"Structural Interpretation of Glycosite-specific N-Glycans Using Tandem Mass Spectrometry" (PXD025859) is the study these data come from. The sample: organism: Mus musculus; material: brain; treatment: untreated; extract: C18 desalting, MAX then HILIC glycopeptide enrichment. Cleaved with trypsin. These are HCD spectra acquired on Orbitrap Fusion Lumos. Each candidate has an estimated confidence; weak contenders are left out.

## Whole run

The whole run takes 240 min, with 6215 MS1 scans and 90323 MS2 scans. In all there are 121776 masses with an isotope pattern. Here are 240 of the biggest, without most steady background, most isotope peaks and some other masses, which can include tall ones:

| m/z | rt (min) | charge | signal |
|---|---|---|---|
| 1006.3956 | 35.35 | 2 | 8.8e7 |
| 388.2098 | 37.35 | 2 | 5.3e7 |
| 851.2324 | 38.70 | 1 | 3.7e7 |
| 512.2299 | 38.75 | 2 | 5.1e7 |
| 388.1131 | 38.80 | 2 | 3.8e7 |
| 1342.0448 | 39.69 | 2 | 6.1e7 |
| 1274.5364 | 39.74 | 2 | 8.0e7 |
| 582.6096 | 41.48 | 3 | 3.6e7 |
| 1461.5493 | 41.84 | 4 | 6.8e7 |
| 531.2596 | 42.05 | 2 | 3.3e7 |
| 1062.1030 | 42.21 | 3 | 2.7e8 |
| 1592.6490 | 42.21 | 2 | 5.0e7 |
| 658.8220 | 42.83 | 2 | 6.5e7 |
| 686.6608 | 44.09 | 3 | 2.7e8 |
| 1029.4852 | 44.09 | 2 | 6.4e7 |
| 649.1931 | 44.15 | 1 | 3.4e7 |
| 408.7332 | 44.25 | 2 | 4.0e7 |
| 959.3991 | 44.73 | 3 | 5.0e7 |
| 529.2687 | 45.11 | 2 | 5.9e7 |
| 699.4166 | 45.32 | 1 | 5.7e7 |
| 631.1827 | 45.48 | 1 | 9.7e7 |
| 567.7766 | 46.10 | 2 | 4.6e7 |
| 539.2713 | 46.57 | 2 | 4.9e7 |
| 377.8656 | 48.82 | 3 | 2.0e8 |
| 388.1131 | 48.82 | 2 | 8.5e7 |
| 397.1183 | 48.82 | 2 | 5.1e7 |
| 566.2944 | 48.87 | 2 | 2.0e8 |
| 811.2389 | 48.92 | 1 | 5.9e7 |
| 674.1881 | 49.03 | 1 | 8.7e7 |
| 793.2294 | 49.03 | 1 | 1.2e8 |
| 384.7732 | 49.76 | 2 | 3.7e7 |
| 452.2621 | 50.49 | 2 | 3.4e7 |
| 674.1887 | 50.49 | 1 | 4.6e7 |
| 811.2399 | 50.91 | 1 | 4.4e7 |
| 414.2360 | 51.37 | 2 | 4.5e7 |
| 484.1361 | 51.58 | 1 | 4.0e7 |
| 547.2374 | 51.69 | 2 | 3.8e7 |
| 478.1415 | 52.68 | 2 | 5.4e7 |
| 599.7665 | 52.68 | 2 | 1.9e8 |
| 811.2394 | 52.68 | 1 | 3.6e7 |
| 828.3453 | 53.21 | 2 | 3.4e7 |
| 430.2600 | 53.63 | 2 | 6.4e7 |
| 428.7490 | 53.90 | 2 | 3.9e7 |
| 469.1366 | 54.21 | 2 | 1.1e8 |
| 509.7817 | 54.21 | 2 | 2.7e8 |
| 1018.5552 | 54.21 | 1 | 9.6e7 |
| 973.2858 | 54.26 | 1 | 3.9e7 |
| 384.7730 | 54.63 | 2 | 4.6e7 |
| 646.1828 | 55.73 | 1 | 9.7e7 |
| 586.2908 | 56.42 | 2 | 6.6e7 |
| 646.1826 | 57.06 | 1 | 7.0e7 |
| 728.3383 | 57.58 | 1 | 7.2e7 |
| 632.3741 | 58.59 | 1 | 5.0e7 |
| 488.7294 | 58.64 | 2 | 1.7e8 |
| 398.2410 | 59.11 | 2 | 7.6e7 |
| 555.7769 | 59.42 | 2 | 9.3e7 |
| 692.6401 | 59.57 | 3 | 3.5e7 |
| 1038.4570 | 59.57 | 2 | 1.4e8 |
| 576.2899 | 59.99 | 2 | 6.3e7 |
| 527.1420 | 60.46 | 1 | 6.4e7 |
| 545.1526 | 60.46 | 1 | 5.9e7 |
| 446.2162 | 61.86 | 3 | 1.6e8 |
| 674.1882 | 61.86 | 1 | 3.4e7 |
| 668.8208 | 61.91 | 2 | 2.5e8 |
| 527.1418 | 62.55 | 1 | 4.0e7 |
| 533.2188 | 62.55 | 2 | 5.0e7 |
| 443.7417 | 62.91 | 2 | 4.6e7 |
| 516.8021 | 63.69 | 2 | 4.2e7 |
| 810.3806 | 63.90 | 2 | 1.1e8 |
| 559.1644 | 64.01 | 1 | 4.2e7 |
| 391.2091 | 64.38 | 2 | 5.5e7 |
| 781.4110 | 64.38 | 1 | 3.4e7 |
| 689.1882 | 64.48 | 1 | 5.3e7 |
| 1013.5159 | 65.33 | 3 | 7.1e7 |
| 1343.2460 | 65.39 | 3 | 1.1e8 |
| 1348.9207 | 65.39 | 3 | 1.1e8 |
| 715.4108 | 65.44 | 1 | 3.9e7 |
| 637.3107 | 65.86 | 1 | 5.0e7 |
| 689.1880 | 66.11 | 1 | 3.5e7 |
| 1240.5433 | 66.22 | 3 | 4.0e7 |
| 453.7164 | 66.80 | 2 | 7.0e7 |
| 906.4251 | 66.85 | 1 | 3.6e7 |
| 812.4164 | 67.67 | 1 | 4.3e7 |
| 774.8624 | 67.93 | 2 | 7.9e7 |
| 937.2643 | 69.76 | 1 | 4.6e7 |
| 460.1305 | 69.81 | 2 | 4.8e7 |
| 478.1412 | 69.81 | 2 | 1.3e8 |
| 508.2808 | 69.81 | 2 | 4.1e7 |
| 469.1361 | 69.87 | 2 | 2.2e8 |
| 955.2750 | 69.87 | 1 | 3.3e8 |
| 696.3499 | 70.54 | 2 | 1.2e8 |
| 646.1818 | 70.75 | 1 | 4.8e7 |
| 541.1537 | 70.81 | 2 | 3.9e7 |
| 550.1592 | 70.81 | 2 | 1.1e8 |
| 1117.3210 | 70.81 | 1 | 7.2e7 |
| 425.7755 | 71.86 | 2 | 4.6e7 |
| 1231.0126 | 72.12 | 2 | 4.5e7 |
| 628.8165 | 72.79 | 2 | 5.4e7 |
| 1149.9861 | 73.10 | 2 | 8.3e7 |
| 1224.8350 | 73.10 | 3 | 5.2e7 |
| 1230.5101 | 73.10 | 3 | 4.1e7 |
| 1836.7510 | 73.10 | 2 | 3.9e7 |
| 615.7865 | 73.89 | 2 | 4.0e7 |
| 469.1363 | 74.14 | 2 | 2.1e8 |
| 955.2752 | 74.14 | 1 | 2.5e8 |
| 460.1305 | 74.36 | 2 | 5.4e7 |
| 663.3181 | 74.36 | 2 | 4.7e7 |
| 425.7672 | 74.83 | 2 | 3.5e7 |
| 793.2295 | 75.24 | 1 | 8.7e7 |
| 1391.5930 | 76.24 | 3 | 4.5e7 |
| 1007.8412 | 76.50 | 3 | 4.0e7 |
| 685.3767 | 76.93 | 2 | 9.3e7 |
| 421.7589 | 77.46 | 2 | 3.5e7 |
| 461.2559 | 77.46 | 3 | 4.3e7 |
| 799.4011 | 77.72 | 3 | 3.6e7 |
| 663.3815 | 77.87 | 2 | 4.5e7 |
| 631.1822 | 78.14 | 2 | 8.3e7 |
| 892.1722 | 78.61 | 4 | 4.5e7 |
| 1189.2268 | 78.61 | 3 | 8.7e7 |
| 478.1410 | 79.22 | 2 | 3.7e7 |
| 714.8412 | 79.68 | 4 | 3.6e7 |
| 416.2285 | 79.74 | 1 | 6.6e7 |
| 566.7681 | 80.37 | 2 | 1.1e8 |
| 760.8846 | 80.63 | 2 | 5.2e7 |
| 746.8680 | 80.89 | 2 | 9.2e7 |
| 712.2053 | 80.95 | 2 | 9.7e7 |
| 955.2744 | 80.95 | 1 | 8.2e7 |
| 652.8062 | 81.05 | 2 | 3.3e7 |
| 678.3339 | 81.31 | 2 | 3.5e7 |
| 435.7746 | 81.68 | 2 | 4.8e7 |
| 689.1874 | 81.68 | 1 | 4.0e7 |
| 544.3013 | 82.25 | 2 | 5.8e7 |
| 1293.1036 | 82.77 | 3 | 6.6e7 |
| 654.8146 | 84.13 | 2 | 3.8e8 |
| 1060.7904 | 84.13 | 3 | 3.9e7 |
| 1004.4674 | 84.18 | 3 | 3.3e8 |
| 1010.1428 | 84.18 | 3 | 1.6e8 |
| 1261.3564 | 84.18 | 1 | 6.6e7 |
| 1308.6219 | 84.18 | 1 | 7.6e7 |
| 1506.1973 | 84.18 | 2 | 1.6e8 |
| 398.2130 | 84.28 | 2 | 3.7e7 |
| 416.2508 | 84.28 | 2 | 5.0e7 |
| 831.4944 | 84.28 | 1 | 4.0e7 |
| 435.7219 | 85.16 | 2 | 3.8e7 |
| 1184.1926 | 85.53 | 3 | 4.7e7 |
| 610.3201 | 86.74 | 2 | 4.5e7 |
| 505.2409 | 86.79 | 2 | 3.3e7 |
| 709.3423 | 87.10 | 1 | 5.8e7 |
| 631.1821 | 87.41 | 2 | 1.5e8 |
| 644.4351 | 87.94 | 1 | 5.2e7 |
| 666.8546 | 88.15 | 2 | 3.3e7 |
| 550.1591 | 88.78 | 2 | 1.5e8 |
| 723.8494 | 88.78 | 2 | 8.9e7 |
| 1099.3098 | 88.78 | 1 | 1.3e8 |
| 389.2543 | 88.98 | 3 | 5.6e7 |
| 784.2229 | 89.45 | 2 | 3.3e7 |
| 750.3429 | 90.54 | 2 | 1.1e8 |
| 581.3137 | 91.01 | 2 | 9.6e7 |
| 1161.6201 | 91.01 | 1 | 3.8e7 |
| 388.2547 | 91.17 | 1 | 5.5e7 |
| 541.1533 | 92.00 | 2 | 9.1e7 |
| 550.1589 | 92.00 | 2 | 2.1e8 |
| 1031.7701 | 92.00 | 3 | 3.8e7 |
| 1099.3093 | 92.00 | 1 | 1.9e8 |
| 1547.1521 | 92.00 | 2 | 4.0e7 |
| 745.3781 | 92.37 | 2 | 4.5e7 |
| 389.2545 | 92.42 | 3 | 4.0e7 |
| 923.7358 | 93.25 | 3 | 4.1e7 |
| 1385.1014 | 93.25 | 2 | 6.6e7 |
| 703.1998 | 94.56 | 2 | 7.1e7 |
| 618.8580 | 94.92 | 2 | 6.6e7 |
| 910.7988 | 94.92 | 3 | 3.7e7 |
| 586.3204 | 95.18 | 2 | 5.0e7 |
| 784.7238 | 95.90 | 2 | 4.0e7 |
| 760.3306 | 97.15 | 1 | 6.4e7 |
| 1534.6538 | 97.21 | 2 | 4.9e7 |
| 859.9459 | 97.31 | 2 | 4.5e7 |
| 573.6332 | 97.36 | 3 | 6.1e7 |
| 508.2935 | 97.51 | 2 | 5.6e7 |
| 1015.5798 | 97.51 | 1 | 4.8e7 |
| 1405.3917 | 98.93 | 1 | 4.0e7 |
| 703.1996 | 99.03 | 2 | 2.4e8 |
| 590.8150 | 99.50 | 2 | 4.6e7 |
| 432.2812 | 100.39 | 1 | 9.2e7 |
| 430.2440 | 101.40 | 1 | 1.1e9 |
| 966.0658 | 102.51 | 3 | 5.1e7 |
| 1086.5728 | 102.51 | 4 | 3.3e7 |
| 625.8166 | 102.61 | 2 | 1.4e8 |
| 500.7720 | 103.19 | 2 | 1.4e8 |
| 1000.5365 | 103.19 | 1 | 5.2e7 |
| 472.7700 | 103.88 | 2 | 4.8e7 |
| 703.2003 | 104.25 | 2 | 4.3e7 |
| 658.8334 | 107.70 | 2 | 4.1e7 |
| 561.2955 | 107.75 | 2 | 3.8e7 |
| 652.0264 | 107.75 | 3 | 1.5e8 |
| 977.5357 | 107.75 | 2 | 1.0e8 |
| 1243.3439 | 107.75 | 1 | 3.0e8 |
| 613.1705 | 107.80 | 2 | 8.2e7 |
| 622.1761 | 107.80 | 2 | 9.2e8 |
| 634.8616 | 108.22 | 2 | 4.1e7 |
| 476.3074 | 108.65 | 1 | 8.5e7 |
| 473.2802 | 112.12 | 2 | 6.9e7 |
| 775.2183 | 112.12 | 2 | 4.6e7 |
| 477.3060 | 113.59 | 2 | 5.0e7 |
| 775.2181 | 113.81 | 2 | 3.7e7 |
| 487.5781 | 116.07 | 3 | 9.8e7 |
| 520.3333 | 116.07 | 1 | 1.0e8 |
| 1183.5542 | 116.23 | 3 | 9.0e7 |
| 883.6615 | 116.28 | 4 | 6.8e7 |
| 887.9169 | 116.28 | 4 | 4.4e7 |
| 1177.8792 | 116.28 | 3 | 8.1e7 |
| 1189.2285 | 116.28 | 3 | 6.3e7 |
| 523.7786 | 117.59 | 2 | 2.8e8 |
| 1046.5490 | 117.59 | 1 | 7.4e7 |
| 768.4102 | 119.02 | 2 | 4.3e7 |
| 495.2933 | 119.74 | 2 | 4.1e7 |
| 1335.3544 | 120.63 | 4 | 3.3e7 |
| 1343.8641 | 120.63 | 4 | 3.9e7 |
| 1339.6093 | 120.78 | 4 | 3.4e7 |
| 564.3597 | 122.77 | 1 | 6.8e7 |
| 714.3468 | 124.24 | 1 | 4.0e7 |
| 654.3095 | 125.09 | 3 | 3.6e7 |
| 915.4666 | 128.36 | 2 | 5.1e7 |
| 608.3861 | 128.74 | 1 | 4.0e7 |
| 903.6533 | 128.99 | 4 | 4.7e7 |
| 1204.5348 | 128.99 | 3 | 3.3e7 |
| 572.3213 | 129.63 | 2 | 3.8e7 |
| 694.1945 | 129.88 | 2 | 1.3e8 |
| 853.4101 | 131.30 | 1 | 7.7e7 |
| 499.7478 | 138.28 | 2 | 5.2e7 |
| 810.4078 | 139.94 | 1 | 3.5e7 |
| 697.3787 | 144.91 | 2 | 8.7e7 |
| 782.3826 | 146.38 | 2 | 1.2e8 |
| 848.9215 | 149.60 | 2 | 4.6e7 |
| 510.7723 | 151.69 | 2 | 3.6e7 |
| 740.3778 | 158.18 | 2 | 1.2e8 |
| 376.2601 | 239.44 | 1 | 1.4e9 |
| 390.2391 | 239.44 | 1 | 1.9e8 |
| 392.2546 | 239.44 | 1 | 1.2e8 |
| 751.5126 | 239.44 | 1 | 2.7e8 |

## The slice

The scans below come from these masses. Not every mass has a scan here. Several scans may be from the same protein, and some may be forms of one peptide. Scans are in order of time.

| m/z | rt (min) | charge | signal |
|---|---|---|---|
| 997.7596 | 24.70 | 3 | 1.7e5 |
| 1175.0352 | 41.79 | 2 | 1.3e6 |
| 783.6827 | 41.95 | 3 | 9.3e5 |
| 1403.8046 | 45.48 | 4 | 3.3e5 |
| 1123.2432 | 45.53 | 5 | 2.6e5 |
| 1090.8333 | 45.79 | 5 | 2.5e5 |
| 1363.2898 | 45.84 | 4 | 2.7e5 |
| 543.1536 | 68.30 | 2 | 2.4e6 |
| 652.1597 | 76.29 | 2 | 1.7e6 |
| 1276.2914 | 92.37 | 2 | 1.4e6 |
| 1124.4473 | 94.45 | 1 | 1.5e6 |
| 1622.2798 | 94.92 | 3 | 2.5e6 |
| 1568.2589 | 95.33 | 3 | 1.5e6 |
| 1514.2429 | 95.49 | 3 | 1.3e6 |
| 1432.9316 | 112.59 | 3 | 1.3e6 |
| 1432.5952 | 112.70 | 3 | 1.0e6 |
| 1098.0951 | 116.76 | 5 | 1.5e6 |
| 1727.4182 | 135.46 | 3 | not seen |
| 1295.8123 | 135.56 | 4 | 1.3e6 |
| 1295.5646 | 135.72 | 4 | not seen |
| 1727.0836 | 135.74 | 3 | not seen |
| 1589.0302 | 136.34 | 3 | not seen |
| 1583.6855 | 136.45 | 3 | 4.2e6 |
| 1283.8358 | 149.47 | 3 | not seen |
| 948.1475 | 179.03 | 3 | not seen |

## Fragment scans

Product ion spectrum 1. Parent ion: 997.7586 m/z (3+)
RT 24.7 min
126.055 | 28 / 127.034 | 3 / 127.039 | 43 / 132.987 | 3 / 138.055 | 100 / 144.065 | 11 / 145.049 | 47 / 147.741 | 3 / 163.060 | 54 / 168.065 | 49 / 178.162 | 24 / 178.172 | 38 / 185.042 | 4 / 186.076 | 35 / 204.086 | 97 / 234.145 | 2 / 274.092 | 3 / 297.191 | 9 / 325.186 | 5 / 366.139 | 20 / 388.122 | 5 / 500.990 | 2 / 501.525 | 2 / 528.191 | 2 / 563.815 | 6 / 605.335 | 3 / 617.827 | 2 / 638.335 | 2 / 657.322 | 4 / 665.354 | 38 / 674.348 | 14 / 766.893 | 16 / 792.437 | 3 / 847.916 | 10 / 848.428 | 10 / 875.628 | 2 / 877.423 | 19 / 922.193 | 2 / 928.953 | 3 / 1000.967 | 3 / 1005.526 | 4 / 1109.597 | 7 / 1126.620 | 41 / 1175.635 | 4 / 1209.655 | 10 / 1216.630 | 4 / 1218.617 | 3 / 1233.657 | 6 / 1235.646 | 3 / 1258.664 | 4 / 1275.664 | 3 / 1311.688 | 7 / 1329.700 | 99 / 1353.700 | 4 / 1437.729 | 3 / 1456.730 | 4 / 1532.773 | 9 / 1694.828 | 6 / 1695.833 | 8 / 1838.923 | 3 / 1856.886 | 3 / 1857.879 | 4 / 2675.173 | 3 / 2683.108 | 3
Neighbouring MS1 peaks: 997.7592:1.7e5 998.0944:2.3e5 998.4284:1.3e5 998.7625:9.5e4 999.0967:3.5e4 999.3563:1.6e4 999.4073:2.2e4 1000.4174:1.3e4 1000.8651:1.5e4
Assignments: y(2) 234.145; y(6) 674.348; b(4) 325.186; b(8) 792.437; y(6)-17 657.322; a(4) 297.191; oxonium HexNAc fragment 138.055; oxonium HexNAc fragment 144.065; oxonium HexNAc-2H2O 168.065; oxonium HexNAc-H2O 186.076; oxonium HexNAc 204.086; oxonium HexHexNAc 366.139; oxonium Hex2HexNAc 528.191; Y0^2 563.815; Y1^2 665.354; Y2^2 766.893; Y3^2 847.916; Y4^2 928.953; Y0 1126.620; Y1 1329.700; Y2 1532.773; Y3 1694.828; Y4 1856.886; Y3 iso1 1695.833; Y4 iso1 1857.879
Likeliest peptide: GPGIKPN[Glycan:HexNAc2Hex9]QTSK, 90%

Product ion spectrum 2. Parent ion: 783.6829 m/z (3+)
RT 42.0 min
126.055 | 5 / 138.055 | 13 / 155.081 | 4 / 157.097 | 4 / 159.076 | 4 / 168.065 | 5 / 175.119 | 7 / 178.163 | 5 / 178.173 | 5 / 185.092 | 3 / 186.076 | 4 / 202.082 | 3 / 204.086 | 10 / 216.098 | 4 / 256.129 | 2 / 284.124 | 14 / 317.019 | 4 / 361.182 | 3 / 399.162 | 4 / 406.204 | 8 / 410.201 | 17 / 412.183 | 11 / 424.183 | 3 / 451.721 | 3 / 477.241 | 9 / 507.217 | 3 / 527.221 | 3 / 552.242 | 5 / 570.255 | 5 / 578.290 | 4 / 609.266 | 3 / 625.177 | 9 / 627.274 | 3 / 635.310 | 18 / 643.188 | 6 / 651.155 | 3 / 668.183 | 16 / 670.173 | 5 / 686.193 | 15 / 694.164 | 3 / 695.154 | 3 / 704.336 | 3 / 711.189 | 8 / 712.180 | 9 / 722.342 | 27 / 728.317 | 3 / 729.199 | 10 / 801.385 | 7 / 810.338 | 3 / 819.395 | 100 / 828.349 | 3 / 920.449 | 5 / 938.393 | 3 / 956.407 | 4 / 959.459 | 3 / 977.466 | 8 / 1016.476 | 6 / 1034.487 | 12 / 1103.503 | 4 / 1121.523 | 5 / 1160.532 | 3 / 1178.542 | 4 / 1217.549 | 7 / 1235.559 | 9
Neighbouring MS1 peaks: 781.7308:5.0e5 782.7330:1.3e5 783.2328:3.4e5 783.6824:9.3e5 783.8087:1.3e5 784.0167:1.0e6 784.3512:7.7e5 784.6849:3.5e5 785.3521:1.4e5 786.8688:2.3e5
Assignments: y(1) 175.119; y(4) 406.204; y(5) 477.241; y(6) 578.290; y(7) 635.310; y(8) 722.342; y(9) 819.395; y(9)^2 410.201; y(10) 920.449; y(11) 977.466; y(12) 1034.487; y(13) 1121.523; y(14) 1178.542; y(15) 1235.559; b(2) 159.076; b(3) 256.129; b(6) 570.255; b(7) 627.274; b(8) 728.317; y(8)-18 704.336; y(9)-18 801.385; y(10)-18^2 451.721; y(11)-18 959.459; y(12)-18 1016.476; y(13)-18 1103.503; y(14)-18 1160.532; y(15)-18 1217.549; b(5)-18 424.183; b(6)-18 552.242; b(7)-18 609.266; internal PG 155.081; internal SP-28 157.097; internal SP 185.092; internal GGS 202.082; internal SQ 216.098; internal PGE 284.124; internal PGEQ 412.183
Likeliest peptide: ASPGEQGTGGGSQGGSGGTPSGTAGSSR, 99%

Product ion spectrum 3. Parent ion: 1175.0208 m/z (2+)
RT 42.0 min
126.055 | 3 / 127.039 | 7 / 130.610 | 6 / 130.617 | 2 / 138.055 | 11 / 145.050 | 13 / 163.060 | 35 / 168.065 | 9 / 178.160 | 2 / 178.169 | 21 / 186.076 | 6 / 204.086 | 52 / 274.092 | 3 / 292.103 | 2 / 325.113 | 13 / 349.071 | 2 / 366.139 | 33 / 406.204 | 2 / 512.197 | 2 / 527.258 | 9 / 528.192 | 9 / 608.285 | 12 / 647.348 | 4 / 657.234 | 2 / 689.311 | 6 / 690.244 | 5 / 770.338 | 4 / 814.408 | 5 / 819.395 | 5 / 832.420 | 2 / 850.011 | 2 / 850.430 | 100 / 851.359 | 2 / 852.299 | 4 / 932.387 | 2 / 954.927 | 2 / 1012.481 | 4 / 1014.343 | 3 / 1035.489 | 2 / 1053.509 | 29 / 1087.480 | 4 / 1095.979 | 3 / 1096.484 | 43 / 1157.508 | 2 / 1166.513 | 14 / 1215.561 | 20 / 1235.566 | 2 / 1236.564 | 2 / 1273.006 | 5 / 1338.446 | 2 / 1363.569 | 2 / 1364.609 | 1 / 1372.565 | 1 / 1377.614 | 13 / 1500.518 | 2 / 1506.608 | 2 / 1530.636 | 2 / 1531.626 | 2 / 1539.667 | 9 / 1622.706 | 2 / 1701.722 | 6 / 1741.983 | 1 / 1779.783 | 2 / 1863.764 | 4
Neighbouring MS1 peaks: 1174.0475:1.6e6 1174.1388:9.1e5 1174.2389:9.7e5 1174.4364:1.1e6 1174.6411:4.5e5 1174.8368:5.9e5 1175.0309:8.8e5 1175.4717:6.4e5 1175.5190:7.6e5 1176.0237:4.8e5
The same neutral mass as scan 2, in a different charge state and at about the same time. Recurring here: that scan's y(4), y(9) and y(15).
Assignments: y(4) 406.204; y(9) 819.395; y(15) 1235.566; y(22) 1779.783; y(26)^2 1095.979; b(17) 1372.565; b(19) 1530.636; prec-17^2 1166.513; y(15) iso1 1236.564
Likeliest peptide: ASPGEQGTGGGSQGGSGGTPSGTAGSSR, 60%

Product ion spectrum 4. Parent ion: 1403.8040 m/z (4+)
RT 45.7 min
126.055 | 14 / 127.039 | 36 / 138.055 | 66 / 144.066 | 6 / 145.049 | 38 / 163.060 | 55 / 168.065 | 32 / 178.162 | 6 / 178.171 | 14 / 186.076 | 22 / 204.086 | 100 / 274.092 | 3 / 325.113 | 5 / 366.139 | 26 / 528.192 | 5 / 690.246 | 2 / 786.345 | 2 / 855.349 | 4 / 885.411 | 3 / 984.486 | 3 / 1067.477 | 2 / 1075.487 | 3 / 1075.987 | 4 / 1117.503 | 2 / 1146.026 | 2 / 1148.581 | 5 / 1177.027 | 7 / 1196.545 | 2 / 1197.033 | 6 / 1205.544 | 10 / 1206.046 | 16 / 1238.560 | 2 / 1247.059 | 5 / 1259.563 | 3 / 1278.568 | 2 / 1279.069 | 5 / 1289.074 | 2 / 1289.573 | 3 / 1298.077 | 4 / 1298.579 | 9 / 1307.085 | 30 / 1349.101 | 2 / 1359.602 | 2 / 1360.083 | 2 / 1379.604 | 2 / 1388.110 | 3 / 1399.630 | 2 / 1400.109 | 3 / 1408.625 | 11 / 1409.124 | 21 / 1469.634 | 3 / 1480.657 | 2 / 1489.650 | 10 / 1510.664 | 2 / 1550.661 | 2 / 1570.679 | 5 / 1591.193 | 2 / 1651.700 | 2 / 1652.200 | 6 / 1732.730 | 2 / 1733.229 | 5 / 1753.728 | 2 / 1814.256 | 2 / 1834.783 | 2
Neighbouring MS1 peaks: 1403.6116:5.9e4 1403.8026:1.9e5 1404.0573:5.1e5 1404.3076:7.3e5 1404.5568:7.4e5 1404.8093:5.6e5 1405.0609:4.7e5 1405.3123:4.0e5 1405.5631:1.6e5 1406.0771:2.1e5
Assignments: nothing assigned
Likeliest peptide: unassigned

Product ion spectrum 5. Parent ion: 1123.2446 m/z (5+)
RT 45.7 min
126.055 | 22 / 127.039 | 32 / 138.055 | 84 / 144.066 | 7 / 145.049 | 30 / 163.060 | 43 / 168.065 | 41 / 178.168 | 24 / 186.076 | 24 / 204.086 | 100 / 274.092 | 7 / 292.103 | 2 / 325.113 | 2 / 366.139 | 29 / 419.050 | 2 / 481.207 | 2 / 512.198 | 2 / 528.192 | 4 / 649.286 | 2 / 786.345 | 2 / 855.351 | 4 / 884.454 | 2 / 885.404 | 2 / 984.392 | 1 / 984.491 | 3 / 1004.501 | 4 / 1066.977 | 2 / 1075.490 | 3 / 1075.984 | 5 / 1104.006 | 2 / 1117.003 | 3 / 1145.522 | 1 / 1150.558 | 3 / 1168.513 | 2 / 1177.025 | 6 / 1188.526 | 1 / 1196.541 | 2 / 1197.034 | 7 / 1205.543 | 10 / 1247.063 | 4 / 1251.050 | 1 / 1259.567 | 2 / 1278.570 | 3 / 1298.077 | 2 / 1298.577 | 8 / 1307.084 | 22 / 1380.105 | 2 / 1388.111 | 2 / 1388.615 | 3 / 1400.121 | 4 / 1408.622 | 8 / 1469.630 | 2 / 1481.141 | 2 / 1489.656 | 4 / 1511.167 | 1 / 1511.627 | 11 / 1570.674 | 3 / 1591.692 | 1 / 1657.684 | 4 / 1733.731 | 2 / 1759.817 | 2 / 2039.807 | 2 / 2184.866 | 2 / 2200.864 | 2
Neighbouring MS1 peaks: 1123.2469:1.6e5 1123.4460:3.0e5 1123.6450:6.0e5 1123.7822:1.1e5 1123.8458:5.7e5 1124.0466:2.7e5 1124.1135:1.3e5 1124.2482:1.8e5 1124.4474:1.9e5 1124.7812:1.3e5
Assignments: y(4) 481.207; b(5) 649.286; b(6) 786.345; b(7) 885.404; b(8) 984.491; y(11)-18 1205.543; oxonium HexNAc fragment 138.055; oxonium HexNAc fragment 144.066; oxonium HexNAc-2H2O 168.065; oxonium HexNAc-H2O 186.076; oxonium HexNAc 204.086; oxonium NeuAc-H2O 274.092; oxonium NeuAc 292.103; oxonium HexHexNAc 366.139; oxonium HexHexNAcFuc 512.198; oxonium Hex2HexNAc 528.192; Y0^2 1104.006; Y1+Fuc^2 1278.570; Y2^2 1307.084; Y2+Fuc^2 1380.105; Y3^2 1388.111; Y3^2 iso1 1388.615
Likeliest peptide: YPHNHHVVNNTLEGNC[Carbamidomethyl]SSK plus an N-glycan of composition HexNAc6Hex9Fuc1NeuAc2 (+3405.200 Da), site not determined, 90%

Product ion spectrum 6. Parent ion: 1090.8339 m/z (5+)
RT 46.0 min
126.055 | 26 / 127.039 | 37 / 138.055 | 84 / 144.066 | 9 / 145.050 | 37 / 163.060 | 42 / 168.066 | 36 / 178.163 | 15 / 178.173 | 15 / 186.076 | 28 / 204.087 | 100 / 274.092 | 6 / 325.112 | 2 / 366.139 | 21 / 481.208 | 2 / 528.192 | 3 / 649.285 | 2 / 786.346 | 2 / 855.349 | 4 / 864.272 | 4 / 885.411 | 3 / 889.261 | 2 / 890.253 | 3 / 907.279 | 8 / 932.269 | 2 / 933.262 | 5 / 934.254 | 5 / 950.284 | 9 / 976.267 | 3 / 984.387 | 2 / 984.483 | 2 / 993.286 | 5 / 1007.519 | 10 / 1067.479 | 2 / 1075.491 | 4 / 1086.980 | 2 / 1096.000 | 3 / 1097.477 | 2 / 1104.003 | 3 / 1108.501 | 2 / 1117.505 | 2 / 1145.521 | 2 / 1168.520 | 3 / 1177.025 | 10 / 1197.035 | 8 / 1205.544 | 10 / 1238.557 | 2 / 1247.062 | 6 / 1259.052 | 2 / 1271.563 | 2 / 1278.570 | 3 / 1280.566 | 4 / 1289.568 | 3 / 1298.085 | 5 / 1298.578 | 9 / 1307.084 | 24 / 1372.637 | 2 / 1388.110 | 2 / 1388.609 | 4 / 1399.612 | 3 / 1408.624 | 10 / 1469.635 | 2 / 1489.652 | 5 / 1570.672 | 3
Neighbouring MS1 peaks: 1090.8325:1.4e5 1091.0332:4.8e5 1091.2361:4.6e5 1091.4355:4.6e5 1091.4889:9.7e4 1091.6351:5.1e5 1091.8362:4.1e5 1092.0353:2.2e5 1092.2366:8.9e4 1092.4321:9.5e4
Assignments: y(4) 481.208; b(5) 649.285; b(6) 786.346; b(7) 885.411; b(8) 984.483; oxonium HexNAc fragment 138.055; oxonium HexNAc fragment 144.066; oxonium HexNAc-2H2O 168.066; oxonium HexNAc-H2O 186.076; oxonium HexNAc 204.087; oxonium NeuAc-H2O 274.092; oxonium HexHexNAc 366.139; oxonium Hex2HexNAc 528.192; Y0^2 1104.003; Y1+Fuc^2 1278.570; Y2^2 1307.084; Y3^2 1388.110; Y3^2 iso1 1388.609
Likeliest peptide: YPHNHHVVNNTLEGNC[Carbamidomethyl]SSK, glycosylated (about 3243 Da of glycan, composition uncertain), 90%

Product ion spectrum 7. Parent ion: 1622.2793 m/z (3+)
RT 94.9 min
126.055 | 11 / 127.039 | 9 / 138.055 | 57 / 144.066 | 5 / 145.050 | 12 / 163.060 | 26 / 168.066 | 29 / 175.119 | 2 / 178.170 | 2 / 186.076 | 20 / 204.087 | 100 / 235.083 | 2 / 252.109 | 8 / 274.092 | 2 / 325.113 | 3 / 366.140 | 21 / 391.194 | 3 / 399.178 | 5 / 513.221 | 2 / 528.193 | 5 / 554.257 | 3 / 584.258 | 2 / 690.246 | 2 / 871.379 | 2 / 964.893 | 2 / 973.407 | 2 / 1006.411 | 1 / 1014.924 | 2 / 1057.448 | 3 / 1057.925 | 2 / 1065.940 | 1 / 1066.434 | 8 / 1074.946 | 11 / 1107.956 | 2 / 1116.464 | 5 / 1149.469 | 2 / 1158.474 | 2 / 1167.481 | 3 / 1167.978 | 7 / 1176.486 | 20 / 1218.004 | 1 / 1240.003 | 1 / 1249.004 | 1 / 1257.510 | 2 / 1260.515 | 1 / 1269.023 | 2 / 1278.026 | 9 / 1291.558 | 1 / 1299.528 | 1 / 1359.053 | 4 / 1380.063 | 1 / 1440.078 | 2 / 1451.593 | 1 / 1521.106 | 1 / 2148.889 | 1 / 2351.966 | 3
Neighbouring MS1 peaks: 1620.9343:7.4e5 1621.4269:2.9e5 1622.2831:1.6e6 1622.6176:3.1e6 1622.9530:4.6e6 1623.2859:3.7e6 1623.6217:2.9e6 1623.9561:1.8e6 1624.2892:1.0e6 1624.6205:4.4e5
Assignments: y(1) 175.119; y(3) 391.194; y(4) 554.257; b(2) 252.109; b(3) 399.178; b(4) 513.221; b(5) 584.258; b(2)-17 235.083; oxonium HexNAc fragment 138.055; oxonium HexNAc fragment 144.066; oxonium HexNAc-2H2O 168.066; oxonium HexNAc-H2O 186.076; oxonium HexNAc 204.087; oxonium NeuAc-H2O 274.092; oxonium HexHexNAc 366.140; oxonium Hex2HexNAc 528.193; Y0^2 973.407; Y1^2 1074.946; Y2^2 1176.486; Y3^2 1257.510; Y1 2148.889; Y2 2351.966
Likeliest peptide: NHFNANC[Carbamidomethyl]SFWNYSER plus an N-glycan near 2919 Da; its composition is open, 90%

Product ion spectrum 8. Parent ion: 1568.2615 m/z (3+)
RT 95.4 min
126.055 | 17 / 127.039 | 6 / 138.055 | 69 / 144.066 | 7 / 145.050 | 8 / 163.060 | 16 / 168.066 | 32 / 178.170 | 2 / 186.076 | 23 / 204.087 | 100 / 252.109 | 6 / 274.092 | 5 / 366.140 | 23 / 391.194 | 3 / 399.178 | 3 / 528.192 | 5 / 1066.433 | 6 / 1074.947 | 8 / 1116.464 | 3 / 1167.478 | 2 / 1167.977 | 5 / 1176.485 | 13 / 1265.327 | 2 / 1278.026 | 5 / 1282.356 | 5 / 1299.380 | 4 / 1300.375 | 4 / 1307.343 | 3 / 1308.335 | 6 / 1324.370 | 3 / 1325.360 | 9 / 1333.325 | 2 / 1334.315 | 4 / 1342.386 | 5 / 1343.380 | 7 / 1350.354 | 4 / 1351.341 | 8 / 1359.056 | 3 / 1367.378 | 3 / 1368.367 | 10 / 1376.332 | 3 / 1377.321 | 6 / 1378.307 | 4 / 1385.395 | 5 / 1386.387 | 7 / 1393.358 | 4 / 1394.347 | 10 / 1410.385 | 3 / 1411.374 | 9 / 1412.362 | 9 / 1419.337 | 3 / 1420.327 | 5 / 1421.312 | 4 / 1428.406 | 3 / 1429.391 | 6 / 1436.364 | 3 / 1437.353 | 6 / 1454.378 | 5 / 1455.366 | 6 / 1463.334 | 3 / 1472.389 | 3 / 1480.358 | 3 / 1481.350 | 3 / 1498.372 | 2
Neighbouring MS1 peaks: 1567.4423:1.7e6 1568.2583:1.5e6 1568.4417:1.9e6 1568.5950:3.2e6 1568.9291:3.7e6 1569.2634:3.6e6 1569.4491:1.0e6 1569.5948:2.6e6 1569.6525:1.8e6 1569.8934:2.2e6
Assignments: y(3) 391.194; b(2) 252.109; b(3) 399.178; oxonium HexNAc fragment 138.055; oxonium HexNAc fragment 144.066; oxonium HexNAc-2H2O 168.066; oxonium HexNAc-H2O 186.076; oxonium HexNAc 204.087; oxonium NeuAc-H2O 274.092; oxonium HexHexNAc 366.140; oxonium Hex2HexNAc 528.192; Y1^2 1074.947; Y2^2 1176.485
Likeliest peptide: NHFNANC[Carbamidomethyl]SFWNYSER plus an N-glycan near 2757 Da; its composition is open, 90%

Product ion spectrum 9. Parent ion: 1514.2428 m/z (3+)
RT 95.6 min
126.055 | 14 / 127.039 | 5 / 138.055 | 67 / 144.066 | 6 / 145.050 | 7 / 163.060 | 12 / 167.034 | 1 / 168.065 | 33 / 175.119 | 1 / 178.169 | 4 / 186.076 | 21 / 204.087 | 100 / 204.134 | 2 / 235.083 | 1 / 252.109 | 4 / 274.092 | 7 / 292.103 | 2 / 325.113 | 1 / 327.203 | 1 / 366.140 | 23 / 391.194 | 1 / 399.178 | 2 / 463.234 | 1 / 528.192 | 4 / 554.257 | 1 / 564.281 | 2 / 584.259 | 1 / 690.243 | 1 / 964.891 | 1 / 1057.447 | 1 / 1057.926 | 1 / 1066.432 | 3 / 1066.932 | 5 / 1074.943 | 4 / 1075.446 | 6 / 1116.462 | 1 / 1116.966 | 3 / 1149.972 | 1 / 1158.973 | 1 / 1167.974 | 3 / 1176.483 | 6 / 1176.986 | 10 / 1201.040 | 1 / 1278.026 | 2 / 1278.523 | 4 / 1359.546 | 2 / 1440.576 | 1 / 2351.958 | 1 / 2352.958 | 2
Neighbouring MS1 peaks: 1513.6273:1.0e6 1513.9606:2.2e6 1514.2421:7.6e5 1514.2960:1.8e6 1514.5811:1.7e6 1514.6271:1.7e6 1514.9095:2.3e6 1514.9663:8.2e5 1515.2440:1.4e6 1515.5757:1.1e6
Assignments: y(1) 175.119; y(3) 391.194; y(4) 554.257; b(2) 252.109; b(3) 399.178; b(5) 584.259; b(2)-17 235.083; oxonium HexNAc fragment 138.055; oxonium HexNAc fragment 144.066; oxonium HexNAc-2H2O 168.065; oxonium HexNAc-H2O 186.076; oxonium HexNAc 204.087; oxonium NeuAc-H2O 274.092; oxonium NeuAc 292.103; oxonium HexHexNAc 366.140; oxonium Hex2HexNAc 528.192; Y1^2 1074.943; Y2^2 1176.483; Y2 2351.958; Y1^2 iso1 1075.446; Y2^2 iso1 1176.986; Y2 iso1 2352.958
Likeliest peptide: NHFNANC[Carbamidomethyl]SFWNYSER, glycosylated (about 2595 Da of glycan, composition uncertain), 90%

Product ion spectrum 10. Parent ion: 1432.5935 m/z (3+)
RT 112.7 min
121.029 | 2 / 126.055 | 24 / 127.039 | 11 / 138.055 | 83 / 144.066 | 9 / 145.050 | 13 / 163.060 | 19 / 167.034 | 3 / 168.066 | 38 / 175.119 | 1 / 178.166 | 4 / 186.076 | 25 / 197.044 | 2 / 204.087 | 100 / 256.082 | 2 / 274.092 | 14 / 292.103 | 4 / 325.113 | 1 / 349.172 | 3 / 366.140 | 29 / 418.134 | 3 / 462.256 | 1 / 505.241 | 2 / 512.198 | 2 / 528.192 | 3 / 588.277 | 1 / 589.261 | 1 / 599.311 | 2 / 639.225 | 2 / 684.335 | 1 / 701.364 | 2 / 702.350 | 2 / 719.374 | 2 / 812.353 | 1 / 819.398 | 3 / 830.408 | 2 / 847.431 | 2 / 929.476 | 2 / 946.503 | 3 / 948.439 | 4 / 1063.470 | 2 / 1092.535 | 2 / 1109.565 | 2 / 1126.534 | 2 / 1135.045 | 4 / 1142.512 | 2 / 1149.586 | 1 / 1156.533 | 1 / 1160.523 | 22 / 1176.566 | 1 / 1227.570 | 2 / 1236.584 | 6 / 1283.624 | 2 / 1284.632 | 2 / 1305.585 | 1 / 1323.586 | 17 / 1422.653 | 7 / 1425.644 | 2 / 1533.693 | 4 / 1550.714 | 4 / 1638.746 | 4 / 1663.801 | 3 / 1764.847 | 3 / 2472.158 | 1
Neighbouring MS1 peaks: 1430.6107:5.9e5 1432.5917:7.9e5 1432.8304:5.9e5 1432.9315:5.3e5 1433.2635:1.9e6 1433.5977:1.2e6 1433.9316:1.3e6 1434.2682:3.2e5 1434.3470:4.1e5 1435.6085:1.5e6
Assignments: y(3) 349.172; y(4) 462.256; y(5) 599.311; y(7) 819.398; y(8) 948.439; y(9) 1063.470; y(10) 1160.523; y(11) 1323.586; y(12) 1422.653; y(13) 1550.714; y(14) 1663.801; y(15) 1764.847; b(5) 505.241; b(7) 719.374; b(8) 847.431; b(9) 946.503; b(10) 1109.565; y(10)-18 1142.512; y(11)-18 1305.585; y(13)-17 1533.693; b(6)-18 588.277; b(6)-17 589.261; b(7)-18 701.364; b(7)-17 702.350; b(8)-17 830.408; b(9)-17 929.476; b(10)-17 1092.535; oxonium HexNAc fragment 138.055; oxonium HexNAc fragment 144.066; oxonium HexNAc-2H2O 168.066; oxonium HexNAc-H2O 186.076; oxonium HexNAc 204.087; oxonium HexHexNAc 366.140; oxonium Hex2HexNAc 528.192; Y0^2 1135.045; Y1^2 1236.584; Y1 2472.158
Likeliest peptide: AGVNYTLQVYPDEGYHISDK, glycosylated (about 2027 Da of glycan, composition uncertain), 90%

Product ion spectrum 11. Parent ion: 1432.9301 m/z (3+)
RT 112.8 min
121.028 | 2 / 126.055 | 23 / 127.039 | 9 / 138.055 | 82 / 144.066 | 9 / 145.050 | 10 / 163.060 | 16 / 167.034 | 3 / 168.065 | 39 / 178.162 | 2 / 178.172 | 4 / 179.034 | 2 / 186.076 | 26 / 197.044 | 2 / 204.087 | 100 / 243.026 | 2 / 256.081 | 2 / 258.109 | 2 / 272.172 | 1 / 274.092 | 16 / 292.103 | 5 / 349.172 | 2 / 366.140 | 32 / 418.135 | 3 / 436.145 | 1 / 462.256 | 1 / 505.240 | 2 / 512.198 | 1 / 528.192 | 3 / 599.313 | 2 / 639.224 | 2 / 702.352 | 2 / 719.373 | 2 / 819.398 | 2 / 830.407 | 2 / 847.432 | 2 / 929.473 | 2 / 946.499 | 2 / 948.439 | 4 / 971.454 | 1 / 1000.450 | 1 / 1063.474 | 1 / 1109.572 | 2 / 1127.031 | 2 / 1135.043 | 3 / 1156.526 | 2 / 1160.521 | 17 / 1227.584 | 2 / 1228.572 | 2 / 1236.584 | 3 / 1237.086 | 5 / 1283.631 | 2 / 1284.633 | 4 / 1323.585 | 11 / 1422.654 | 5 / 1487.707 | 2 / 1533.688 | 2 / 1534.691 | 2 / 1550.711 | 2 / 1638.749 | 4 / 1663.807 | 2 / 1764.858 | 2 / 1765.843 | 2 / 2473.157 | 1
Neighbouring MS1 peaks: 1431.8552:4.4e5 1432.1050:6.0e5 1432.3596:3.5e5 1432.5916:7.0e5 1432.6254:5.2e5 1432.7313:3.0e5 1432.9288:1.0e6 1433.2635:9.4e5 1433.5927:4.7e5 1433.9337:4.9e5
Assignments: y(3) 349.172; y(4) 462.256; y(5) 599.313; y(7) 819.398; y(8) 948.439; y(9) 1063.474; y(10) 1160.521; y(11) 1323.585; y(12) 1422.654; y(13) 1550.711; y(14) 1663.807; y(15) 1764.858; b(5) 505.240; b(7) 719.373; b(8) 847.432; b(9) 946.499; b(10) 1109.572; y(13)-17 1533.688; b(7)-17 702.352; b(8)-17 830.407; b(9)-17 929.473; oxonium HexNAc fragment 138.055; oxonium HexNAc fragment 144.066; oxonium HexNAc-2H2O 168.065; oxonium HexNAc-H2O 186.076; oxonium HexNAc 204.087; oxonium HexHexNAc 366.140; oxonium Hex2HexNAc 528.192; Y4^3 1000.450; Y0^2 1135.043; Y1^2 1236.584; Y1^2 iso1 1237.086; y(13)-17 iso1 1534.691
Likeliest peptide: AGVNYTLQVYPDEGYHISDK carrying about 2027 Da of N-glycan of unsettled composition, taking the precursor as the M+1 isotope peak, 90%

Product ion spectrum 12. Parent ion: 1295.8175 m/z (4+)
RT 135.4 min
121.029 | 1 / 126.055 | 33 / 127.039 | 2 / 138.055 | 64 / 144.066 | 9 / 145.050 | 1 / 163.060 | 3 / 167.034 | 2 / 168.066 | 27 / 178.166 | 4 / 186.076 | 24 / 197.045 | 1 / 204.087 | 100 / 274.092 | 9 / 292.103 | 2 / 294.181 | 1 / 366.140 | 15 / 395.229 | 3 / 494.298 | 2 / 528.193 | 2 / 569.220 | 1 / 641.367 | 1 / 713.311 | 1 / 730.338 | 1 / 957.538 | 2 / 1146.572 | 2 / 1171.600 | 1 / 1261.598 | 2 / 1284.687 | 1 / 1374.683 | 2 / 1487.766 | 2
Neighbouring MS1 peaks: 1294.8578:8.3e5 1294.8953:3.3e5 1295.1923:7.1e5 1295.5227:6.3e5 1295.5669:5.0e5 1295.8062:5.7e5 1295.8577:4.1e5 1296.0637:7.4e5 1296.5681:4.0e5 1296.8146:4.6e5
Assignments: nothing assigned
Likeliest peptide: not identified

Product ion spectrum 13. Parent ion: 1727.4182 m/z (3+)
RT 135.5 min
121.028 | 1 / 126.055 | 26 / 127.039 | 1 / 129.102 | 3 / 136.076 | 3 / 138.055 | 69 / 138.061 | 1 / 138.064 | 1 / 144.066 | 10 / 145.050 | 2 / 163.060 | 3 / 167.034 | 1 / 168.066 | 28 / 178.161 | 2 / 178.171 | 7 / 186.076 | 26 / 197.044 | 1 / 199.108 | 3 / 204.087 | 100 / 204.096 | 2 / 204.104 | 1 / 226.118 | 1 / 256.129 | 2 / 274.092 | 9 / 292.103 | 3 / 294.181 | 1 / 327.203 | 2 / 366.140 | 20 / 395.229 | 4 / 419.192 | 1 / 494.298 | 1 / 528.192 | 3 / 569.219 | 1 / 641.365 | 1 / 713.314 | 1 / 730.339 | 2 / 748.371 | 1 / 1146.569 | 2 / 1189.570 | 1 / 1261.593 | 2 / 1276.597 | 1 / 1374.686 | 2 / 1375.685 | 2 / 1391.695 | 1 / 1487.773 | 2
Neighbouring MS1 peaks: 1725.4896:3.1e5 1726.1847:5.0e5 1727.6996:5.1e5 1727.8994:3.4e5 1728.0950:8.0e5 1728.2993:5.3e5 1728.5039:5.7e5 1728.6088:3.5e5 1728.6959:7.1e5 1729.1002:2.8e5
Assignments: nothing assigned
Likeliest peptide: no confident match

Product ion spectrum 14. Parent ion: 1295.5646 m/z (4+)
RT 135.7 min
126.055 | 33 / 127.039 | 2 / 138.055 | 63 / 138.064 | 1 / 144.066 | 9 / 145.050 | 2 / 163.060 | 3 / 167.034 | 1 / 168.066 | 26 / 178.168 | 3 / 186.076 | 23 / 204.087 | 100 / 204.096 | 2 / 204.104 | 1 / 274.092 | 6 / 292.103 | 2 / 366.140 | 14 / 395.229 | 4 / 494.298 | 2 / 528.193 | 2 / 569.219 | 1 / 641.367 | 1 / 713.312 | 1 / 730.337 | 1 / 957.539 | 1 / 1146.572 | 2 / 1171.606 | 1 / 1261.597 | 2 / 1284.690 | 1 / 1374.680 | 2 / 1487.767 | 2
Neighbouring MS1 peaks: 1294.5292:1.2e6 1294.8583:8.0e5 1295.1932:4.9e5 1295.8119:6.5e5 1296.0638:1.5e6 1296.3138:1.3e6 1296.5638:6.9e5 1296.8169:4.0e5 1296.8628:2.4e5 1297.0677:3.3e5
Assignments: nothing assigned
Likeliest peptide: unidentified

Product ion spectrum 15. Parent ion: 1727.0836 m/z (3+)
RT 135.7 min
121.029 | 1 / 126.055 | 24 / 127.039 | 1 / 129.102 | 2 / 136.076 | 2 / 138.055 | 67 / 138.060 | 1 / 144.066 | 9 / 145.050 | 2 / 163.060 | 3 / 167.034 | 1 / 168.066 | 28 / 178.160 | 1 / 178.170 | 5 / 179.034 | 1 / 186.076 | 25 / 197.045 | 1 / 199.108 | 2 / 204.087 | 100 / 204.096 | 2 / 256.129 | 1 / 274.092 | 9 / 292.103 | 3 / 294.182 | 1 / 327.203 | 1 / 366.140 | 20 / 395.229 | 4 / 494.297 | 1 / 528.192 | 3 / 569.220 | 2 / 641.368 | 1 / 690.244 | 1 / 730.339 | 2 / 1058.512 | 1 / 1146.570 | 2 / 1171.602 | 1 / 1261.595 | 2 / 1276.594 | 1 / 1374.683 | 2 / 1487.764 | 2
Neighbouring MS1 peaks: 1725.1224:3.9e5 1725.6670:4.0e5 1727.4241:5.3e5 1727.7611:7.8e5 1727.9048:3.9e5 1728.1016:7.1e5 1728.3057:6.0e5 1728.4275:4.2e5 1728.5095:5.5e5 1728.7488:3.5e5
Assignments: nothing assigned
Likeliest peptide: no peptide assigned

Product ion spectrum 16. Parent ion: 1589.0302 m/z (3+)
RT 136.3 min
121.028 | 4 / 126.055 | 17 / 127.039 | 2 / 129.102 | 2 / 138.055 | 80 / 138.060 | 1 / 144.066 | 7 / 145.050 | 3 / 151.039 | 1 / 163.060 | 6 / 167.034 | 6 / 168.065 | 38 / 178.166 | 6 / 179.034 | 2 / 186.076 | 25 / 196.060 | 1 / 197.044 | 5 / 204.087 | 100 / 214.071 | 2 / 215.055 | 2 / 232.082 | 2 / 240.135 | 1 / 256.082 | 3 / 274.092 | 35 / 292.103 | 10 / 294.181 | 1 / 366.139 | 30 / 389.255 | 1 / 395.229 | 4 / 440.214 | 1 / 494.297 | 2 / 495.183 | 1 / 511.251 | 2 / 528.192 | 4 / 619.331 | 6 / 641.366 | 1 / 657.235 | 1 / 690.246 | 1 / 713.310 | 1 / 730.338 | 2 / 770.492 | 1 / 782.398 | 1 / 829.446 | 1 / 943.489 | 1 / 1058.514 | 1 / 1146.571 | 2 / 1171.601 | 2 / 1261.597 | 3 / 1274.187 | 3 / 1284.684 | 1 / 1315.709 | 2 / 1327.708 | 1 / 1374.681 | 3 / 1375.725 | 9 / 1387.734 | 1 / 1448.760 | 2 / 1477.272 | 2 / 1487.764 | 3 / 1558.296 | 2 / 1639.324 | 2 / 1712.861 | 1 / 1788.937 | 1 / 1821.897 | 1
Assignments: nothing assigned
Likeliest peptide: unknown

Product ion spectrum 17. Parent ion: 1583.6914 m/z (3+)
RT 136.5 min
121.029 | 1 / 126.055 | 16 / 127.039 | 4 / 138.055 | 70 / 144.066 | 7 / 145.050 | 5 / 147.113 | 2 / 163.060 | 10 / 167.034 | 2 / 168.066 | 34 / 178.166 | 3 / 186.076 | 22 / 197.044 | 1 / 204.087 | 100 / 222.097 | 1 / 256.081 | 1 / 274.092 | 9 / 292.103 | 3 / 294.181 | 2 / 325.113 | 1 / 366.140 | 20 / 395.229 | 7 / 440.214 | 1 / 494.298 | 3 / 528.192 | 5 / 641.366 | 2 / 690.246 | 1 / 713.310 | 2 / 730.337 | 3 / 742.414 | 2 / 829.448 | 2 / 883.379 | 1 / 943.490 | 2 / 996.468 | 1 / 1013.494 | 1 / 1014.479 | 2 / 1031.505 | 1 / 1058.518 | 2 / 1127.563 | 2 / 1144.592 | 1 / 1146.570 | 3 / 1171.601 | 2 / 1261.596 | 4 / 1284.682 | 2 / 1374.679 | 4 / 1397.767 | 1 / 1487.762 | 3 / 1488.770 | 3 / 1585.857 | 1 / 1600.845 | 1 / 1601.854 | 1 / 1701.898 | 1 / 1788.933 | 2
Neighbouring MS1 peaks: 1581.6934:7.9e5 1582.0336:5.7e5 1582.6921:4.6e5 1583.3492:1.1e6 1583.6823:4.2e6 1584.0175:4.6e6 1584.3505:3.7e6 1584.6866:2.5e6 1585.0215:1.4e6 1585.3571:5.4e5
Assignments: nothing assigned
Likeliest peptide: unidentified

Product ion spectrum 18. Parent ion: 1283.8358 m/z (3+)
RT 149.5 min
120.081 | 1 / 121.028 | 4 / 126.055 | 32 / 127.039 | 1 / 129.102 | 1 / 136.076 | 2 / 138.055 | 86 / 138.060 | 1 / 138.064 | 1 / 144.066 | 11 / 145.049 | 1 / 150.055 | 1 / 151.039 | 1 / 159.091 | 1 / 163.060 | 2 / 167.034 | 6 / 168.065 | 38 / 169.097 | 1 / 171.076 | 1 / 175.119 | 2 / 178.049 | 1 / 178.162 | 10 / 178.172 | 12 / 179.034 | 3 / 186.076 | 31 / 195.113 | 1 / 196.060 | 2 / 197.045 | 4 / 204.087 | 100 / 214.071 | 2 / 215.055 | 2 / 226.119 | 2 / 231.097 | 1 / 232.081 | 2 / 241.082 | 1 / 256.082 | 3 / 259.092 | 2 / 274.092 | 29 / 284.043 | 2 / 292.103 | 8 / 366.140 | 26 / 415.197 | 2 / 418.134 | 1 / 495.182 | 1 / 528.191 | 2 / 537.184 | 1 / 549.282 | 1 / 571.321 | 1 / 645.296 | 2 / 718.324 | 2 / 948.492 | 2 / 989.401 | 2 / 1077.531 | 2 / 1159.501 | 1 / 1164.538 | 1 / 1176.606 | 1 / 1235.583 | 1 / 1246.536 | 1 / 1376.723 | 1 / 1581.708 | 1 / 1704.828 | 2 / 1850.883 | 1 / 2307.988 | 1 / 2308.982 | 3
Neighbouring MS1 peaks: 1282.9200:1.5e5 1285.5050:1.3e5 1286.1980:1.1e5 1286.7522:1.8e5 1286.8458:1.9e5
Assignments: nothing assigned
Likeliest peptide: no confident match

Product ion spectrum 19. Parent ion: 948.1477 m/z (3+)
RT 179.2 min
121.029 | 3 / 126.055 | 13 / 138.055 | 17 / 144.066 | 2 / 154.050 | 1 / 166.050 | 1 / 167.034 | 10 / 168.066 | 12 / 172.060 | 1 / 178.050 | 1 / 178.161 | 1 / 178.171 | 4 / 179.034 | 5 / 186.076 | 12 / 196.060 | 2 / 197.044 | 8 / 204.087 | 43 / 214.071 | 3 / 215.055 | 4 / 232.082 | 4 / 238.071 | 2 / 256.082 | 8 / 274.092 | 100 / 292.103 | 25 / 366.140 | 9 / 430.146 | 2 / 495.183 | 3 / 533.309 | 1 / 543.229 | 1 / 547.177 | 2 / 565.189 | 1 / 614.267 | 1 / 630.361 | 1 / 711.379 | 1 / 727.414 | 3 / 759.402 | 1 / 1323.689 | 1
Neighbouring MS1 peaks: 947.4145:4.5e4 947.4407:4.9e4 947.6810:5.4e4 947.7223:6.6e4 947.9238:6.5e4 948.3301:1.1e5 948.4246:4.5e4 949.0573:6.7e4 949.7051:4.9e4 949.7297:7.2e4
Assignments: nothing assigned
Likeliest peptide: no reliable match

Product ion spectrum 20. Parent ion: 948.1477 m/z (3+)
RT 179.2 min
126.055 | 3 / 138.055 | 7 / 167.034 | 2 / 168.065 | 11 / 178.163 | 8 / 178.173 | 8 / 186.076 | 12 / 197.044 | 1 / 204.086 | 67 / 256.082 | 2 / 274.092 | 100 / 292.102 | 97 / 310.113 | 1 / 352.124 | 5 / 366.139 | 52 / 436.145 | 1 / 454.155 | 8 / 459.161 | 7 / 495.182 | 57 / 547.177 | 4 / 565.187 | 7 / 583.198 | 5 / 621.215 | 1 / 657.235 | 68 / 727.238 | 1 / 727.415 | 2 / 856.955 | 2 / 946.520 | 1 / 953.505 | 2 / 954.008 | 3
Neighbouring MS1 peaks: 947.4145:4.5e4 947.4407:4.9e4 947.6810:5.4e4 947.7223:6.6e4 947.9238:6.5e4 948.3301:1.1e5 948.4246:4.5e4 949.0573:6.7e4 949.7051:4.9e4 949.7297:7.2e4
Assignments: nothing assigned
Likeliest peptide: no reliable match

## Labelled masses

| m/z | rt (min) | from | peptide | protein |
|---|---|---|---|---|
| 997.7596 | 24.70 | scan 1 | GPGIKPN[Glycan:HexNAc2Hex9]QTSK | Gns |
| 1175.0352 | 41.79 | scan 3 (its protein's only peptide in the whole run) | ASPGEQGTGGGSQGGSGGTPSGTAGSSR (uncertain) | Snrk, if the peptide is right (rests on one peptide) |
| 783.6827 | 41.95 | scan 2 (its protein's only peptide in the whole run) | ASPGEQGTGGGSQGGSGGTPSGTAGSSR | Snrk (rests on one peptide) |
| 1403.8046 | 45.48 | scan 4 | unlabelled | - |
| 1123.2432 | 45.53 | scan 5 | YPHNHHVVNNTLEGNC[Carbamidomethyl]SSK with an N-glycan of composition HexNAc6Hex9Fuc1NeuAc2 (+3405.200 Da) (unlocalised) | Gns |
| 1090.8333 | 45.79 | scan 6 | YPHNHHVVNNTLEGNC[Carbamidomethyl]SSK with an N-glycan of about 3243 Da, composition not settled | Gns |
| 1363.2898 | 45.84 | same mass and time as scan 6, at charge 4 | YPHNHHVVNNTLEGNC[Carbamidomethyl]SSK, glycosylated (about 3243 Da of glycan, composition uncertain) | Gns |
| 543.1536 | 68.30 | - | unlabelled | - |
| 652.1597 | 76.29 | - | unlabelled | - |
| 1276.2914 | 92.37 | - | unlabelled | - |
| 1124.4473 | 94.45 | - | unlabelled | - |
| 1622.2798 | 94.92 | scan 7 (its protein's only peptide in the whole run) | NHFNANC[Carbamidomethyl]SFWNYSER carrying about 2919 Da of N-glycan of unsettled composition | Adgrl1 (rests on one peptide) |
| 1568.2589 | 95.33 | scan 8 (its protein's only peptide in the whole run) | NHFNANC[Carbamidomethyl]SFWNYSER, glycosylated (about 2757 Da of glycan, composition uncertain) | Adgrl1 (rests on one peptide) |
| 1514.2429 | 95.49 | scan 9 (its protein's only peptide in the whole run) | NHFNANC[Carbamidomethyl]SFWNYSER plus an N-glycan near 2595 Da; its composition is open | Adgrl1 (rests on one peptide) |
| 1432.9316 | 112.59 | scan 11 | AGVNYTLQVYPDEGYHISDK carrying about 2027 Da of N-glycan of unsettled composition, taking the precursor as the M+1 isotope peak | Dpp10 |
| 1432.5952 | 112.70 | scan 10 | AGVNYTLQVYPDEGYHISDK, glycosylated (about 2027 Da of glycan, composition uncertain) | Dpp10 |
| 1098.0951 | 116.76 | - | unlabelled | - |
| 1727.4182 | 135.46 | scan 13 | unlabelled | - |
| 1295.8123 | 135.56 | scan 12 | unlabelled | - |
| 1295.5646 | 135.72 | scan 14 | unlabelled | - |
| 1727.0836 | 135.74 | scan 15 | unlabelled | - |
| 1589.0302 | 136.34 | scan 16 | unlabelled | - |
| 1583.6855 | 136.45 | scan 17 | unlabelled | - |
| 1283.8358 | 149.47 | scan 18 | unlabelled | - |
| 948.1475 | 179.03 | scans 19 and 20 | unlabelled | - |

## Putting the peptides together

- Scans 1, 5 and 6: 2 peptides of N-acetylglucosamine-6-sulfatase (Gns, Q8BFR4). These scans cover residues 95-113 and 348-358 of its 544 residues.